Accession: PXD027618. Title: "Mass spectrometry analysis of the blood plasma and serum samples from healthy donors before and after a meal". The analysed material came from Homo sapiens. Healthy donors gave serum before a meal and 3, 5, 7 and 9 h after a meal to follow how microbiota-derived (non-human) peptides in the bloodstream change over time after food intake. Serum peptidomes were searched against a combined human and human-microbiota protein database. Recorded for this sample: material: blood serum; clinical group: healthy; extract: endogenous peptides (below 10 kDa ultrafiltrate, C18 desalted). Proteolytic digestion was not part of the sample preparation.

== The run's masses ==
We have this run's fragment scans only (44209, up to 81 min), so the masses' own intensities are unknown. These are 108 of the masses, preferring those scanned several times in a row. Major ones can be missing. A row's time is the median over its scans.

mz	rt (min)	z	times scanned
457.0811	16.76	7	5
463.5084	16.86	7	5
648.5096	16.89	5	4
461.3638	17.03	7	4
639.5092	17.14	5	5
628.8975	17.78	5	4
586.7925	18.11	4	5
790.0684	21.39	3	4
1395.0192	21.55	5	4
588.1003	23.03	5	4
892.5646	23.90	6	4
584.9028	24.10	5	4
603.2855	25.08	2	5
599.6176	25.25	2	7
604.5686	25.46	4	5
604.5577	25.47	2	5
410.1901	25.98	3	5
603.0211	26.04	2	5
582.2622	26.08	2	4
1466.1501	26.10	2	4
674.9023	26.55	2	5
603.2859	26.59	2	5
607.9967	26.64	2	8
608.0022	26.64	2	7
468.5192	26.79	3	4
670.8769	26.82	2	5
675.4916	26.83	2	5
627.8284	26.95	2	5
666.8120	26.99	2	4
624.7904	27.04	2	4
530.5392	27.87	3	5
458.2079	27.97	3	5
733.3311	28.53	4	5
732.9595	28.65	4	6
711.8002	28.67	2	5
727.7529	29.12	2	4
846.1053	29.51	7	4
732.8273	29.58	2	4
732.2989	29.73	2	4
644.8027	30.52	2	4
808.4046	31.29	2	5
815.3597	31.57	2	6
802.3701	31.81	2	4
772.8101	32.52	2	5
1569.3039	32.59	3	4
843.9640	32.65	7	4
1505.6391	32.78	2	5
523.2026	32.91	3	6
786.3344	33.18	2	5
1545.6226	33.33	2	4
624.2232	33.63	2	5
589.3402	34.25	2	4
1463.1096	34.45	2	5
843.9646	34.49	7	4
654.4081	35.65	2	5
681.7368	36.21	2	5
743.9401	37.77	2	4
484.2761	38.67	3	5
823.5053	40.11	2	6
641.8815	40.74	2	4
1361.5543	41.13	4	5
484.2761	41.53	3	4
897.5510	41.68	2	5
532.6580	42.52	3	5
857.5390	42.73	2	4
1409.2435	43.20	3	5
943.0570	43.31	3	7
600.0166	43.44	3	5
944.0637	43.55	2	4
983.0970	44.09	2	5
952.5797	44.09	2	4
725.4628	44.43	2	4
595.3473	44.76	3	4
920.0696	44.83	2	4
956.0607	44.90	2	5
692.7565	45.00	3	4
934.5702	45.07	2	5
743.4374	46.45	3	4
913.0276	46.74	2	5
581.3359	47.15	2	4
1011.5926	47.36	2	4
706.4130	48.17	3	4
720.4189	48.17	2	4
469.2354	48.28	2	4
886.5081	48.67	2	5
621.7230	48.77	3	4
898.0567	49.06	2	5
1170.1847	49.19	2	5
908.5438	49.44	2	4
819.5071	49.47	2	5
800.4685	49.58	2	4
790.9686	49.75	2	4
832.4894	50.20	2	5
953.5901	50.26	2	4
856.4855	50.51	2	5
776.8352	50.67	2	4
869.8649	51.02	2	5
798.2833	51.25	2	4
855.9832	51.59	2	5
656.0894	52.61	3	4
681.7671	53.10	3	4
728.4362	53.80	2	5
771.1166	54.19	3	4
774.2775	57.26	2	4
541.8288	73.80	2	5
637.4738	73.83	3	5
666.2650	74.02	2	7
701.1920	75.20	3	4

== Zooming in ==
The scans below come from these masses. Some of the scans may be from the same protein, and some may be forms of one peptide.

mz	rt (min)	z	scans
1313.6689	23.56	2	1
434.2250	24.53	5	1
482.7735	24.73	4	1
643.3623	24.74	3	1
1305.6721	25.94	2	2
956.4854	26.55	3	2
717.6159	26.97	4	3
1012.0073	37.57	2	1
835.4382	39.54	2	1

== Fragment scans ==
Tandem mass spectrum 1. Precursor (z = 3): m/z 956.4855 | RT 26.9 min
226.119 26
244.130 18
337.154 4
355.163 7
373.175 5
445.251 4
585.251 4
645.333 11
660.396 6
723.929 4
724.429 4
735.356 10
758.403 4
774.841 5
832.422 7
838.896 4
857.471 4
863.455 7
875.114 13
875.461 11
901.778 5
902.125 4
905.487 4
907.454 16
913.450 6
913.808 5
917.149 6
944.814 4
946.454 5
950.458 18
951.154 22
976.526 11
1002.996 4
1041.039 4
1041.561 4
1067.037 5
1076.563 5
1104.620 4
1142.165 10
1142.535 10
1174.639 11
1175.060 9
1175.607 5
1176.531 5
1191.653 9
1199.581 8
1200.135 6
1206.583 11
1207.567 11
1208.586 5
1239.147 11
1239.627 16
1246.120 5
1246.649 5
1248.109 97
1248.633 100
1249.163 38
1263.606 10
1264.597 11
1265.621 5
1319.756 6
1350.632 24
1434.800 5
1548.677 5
Best candidate: (ac)-SDKPDMAEIEKFDKSKLKKTETQE
ID confidence: 85%
Marked peaks:
- 1239.627: y_21-NH3^2
- 1239.147: y_21-H2O^2
- 976.526: y_8
- 1174.639: y_10-NH3
- 735.356: y_6
- 1191.653: y_10
- 355.163: b_3-H2O
- 863.455: y_7
- 832.422: y_21^3
- 1319.756: y_11
- 1067.037: b_18^2
- 1076.563: y_18^2
- 1246.120: b_21^2
- 1434.800: y_12
- 946.454: b_16^2
- 1548.677: b_13
- 373.175: b_3
- 774.841: b_13^2
- 585.251: b_5
- 1104.620: y_9
- 838.896: b_14^2
- 1002.996: b_17^2

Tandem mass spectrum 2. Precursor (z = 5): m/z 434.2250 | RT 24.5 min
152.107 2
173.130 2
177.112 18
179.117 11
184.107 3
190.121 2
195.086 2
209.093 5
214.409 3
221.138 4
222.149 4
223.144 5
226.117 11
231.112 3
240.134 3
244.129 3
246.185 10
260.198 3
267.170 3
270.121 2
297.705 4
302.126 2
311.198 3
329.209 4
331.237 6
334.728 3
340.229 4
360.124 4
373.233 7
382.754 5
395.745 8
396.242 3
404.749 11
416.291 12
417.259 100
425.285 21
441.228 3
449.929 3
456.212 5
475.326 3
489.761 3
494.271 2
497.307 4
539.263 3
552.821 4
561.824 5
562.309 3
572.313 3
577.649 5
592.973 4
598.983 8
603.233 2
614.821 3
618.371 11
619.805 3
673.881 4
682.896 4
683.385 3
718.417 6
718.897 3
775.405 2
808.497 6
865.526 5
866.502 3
Best candidate: (ac)-SDKPDM(ox)AEIEKFDKSKLK
ID confidence: 85%
Marked peaks:
- 618.371: y_10^2
- 598.983: y_15^3
- 718.417: y_12^2
- 865.526: y_7
- 561.824: y_9^2
- 497.307: y_8^2
- 552.821: y_9-H2O^2
- 682.896: y_11^2
- 673.881: y_11-H2O^2
- 475.326: y_4
- 260.198: y_2

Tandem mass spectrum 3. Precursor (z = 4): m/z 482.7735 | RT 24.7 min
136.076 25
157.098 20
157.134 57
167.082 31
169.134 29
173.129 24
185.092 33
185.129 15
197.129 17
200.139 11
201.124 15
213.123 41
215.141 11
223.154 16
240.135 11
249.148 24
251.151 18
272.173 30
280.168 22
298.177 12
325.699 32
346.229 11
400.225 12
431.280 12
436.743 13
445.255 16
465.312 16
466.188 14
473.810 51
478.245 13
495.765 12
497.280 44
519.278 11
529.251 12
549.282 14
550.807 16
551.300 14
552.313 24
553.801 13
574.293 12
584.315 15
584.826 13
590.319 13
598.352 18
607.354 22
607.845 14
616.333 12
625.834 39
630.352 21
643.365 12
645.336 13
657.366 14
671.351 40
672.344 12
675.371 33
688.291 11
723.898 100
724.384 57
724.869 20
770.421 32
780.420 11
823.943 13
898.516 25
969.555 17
Best candidate: ALPSLPVGSHAKVSSPQPR
ID confidence: 99%
Marked peaks:
- 723.898: y_14^2
- 157.134: a_2
- 497.280: y_4
- 671.351: y_6
- 625.834: y_12^2
- 675.371: y_13^2
- 770.421: y_7
- 272.173: y_2
- 898.516: y_8
- 249.148: y_4^2
- 280.168: int LPS-H2O
- 969.555: y_9
- 185.129: b_2
- 584.315: y_5
- 549.282: int PVGSHA
- 478.245: int PVGSH
- 436.743: y_17^4
- 823.943: y_16^2
- 553.801: y_10^2
- 400.225: y_3
- 298.177: int LPS
- 643.365: prec^3

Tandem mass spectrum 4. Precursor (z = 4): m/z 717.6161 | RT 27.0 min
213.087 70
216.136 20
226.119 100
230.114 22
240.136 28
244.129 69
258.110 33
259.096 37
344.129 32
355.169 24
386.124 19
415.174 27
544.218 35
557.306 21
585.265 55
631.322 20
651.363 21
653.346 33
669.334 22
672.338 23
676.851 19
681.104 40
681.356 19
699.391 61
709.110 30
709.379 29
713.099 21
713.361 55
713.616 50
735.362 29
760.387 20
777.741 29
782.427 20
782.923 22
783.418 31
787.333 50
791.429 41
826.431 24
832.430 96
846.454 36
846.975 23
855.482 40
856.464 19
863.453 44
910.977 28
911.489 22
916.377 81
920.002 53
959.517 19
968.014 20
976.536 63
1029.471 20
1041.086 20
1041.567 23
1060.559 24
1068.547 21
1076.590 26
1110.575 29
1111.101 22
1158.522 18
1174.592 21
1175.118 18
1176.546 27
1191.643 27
The same neutral mass as scan 1, at another charge and at about the same time. The peaks in common include that scan's b_5, y_6, y_7, y_8, y_10 and y_21^3.
Best candidate: (ac)-SDKPDMAEIEKFDKSKLKKTETQE
ID confidence: 90%
Marked peaks:
- 832.430: y_21^3
- 916.377: b_8
- 213.087: int PD
- 244.129: int DK
- 976.536: y_8
- 713.361: prec-NH3^4
- 585.265: b_5
- 920.002: y_15^2
- 713.616: prec-NH3^4 iso1
- 787.333: b_7
- 863.453: y_7
- 791.429: y_13^2
- 855.482: y_14^2
- 259.096: y_2-NH3
- 846.454: y_14-H2O^2
- 258.110: y_2-H2O
- 344.129: int PDM
- 783.418: y_13-NH3^2 iso1
- 709.379: y_12-NH3^2
- 735.362: y_6
- 910.977: y_15-H2O^2
- 1191.643: y_10
- 1076.590: y_18^2
- 355.169: b_3-H2O
- 846.975: y_14-NH3^2
- 230.114: int TQ
- 911.489: y_15-NH3^2
- 782.923: y_13-NH3^2
- 651.363: y_16^3
- 713.099: prec-H2O^4
- 631.322: b_16^3
- 1041.086: y_17^2
- 1029.471: b_9
- 968.014: y_16-NH3^2
- 216.136: int KS
- 782.427: y_13-H2O^2
- 959.517: y_8-NH3
- 1158.522: b_10

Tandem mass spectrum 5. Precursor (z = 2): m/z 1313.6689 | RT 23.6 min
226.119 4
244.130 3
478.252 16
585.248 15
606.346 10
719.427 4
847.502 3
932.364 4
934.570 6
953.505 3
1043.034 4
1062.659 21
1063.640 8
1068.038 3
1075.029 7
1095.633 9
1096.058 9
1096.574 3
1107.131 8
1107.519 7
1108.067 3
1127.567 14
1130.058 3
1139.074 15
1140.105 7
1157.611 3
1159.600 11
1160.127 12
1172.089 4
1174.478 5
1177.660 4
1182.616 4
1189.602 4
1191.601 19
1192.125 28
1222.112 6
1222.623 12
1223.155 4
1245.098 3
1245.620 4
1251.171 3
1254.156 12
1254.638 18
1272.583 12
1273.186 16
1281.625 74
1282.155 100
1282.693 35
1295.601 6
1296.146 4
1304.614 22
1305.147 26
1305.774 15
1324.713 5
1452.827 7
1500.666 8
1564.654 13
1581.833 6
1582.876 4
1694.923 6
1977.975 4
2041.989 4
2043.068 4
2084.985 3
Best candidate: (ac)-SDKPDM(ox)AEIEKFDKSKLKKTET
ID confidence: 99%
Marked peaks:
- 1305.147: prec-NH3^2
- 1062.659: y_9
- 1191.601: y_20^2
- 478.252: y_4
- 585.248: b_5
- 1139.074: b_19^2
- 1127.567: y_19^2
- 1564.654: b_13
- 1254.156: b_21^2
- 606.346: y_5
- 1500.666: b_13-CH4SO
- 1452.827: y_12
- 1075.029: b_18^2
- 934.570: y_8
- 1694.923: y_14
- 1174.478: b_10
- 1324.713: y_11
- 719.427: y_6
- 1177.660: y_10
- 932.364: b_8
- 1189.602: b_20^2
- 1182.616: y_20-H2O^2
- 1245.620: b_21-NH3^2
- 1245.098: b_21-H2O^2
- 847.502: y_7
- 1130.058: b_19-H2O^2

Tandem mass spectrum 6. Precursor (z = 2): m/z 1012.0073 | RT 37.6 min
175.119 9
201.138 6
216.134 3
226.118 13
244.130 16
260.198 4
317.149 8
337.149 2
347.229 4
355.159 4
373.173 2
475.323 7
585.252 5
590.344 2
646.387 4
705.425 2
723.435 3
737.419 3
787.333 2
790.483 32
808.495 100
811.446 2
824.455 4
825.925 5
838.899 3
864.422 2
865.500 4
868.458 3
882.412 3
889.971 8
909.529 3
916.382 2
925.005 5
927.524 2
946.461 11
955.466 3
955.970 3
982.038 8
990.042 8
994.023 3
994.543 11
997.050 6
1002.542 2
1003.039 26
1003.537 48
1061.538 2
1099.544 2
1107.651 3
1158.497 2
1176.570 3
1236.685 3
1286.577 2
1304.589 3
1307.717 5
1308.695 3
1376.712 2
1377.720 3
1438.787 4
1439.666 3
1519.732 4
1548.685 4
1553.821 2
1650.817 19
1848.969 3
Compared with scan 1, this peptide measures about 844.43 Da lighter. The peaks in common include that scan's b_3, b_5, b_13, b_14^2 and b_16^2. Shifted by that mass: scan 1's y_11 to 475.323 (y_4 here).
Best candidate: (ac)-SDKPDMAEIEKFDKSKL
ID confidence: 99%
Marked peaks:
- 1650.817: y_14
- 946.461: b_16^2
- 994.543: y_8
- 889.971: y_15^2
- 475.323: y_4
- 585.252: b_5
- 1307.717: y_11
- 825.925: y_14^2
- 355.159: b_3-H2O
- 347.229: y_3
- 260.198: y_2
- 1548.685: b_13
- 1438.787: y_12
- 865.500: y_7
- 882.412: b_15^2
- 737.419: y_6
- 1107.651: y_9
- 1236.685: y_10
- 838.899: b_14^2
- 1286.577: b_11
- 590.344: y_5
- 373.173: b_3
- 916.382: b_8
- 787.333: b_7
- 1158.497: b_10

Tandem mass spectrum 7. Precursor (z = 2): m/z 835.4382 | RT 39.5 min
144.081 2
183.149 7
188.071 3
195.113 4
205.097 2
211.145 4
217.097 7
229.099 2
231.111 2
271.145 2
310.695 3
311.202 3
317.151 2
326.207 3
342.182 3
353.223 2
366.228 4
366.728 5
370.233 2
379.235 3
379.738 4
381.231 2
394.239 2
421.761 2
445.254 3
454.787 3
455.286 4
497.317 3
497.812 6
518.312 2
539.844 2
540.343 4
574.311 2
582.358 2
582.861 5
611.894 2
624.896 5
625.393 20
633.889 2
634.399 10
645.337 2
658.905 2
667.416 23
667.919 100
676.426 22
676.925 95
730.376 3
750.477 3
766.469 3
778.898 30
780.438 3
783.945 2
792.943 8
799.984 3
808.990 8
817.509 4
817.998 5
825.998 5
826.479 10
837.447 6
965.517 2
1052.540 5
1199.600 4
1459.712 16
Best candidate: LPPYFSQGPSNRPPI
ID confidence: 99%
Marked peaks:
- 778.898: y_14^2
- 1459.712: y_13
- 183.149: a_2
- 837.447: y_8
- 1052.540: y_10
- 1199.600: y_11
- 211.145: b_2
- 730.376: y_13^2
- 780.438: y_7
- 326.207: y_3
- 965.517: y_9

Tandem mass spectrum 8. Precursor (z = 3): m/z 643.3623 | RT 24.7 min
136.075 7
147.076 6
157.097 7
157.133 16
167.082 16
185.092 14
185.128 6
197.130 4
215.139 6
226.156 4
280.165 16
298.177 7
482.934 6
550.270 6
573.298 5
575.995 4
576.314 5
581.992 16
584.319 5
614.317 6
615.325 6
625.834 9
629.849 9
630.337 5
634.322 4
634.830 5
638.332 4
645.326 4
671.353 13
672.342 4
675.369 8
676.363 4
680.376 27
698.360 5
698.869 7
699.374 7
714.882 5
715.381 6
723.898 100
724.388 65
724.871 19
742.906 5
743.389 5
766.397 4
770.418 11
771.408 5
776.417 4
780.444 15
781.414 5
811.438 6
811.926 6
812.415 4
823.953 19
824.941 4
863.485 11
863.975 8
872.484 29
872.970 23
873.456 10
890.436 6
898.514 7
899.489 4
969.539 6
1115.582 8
The same neutral mass as scan 3, at another charge and at about the same time. Shared peaks include that scan's y_6, y_7, y_8, y_9, y_12^2, y_13^2, y_14^2 and y_16^2.
Best candidate: ALPSLPVGSHAKVSSPQPR
ID confidence: 99%
Marked peaks:
- 723.898: y_14^2
- 872.484: y_17^2
- 823.953: y_16^2
- 157.133: a_2
- 581.992: y_17^3
- 280.165: int LPS-H2O
- 780.444: y_15^2
- 671.353: y_6
- 863.485: y_17-H2O^2
- 770.418: y_7
- 625.834: y_12^2
- 863.975: y_17-NH3^2
- 675.369: y_13^2
- 898.514: y_8
- 298.177: int LPS
- 969.539: y_9
- 185.128: b_2
- 715.381: y_14-NH3^2
- 584.319: y_5
- 714.882: y_14-H2O^2

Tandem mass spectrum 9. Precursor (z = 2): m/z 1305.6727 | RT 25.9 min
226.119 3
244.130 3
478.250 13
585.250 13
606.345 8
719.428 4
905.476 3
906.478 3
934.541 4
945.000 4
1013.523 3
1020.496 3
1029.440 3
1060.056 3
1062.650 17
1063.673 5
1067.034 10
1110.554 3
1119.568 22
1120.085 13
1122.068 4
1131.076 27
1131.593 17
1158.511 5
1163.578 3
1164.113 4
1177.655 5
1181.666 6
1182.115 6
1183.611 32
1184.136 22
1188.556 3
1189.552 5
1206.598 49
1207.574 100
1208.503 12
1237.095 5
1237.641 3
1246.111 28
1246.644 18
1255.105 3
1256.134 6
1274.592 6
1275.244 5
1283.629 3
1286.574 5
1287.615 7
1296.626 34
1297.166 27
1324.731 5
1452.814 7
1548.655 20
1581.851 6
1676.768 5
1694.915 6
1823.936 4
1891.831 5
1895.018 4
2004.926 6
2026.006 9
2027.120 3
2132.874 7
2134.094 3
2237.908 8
Compared with scan 5, this peptide measures about 15.99 Da lighter. Recurring here: that scan's y_4, y_5, y_6, y_9, y_10, y_11, y_12 and y_14. Moved by the same mass, divided by the ion's charge: scan 5's b_10 to 1158.511, b_13 to 1548.655, b_18^2 to 1067.034, b_19^2 to 1131.076, y_19^2 to 1119.568.
Best candidate: (ac)-SDKPDMAEIEKFDKSKLKKTET
ID confidence: 98%
Marked peaks:
- 1296.626: prec-H2O^2
- 1183.611: y_20^2
- 1246.111: b_21^2
- 1297.166: prec-NH3^2
- 1131.076: b_19^2
- 1119.568: y_19^2
- 1548.655: b_13
- 1062.650: y_9
- 478.250: y_4
- 585.250: b_5
- 1067.034: b_18^2
- 606.345: y_5
- 1452.814: y_12
- 1581.851: y_13
- 1694.915: y_14
- 1324.731: y_11
- 1676.768: b_14
- 1177.655: y_10
- 1158.511: b_10
- 1286.574: b_11
- 1237.095: b_21-H2O^2
- 719.428: y_6
- 1895.018: y_16
- 1122.068: b_19-H2O^2
- 934.541: y_8
- 1110.554: y_19-H2O^2
- 1237.641: b_21-NH3^2
- 1029.440: b_9
- 1013.523: y_17^2

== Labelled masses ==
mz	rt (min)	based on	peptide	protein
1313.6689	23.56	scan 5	(ac)-SDKPDM(ox)AEIEKFDKSKLKKTET	TMSB4X
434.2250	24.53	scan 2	(ac)-SDKPDM(ox)AEIEKFDKSKLK	TMSB4X
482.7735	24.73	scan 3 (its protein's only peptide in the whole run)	ALPSLPVGSHAKVSSPQPR	GIP (rests on one peptide)
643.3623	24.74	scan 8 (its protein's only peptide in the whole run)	ALPSLPVGSHAKVSSPQPR	GIP (rests on one peptide)
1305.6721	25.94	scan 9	(ac)-SDKPDMAEIEKFDKSKLKKTET	TMSB4X
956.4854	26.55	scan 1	(ac)-SDKPDMAEIEKFDKSKLKKTETQE	TMSB4X
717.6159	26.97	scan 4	(ac)-SDKPDMAEIEKFDKSKLKKTETQE	TMSB4X
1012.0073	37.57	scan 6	(ac)-SDKPDMAEIEKFDKSKL	TMSB4X
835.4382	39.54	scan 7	LPPYFSQGPSNRPPI	LCP2

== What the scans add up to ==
- Scans 1, 2, 4, 5, 6 and 9: 4 peptides of Thymosin beta-4 (TMSB4X, P62328). These scans cover residues 2-25 of its 44 residues.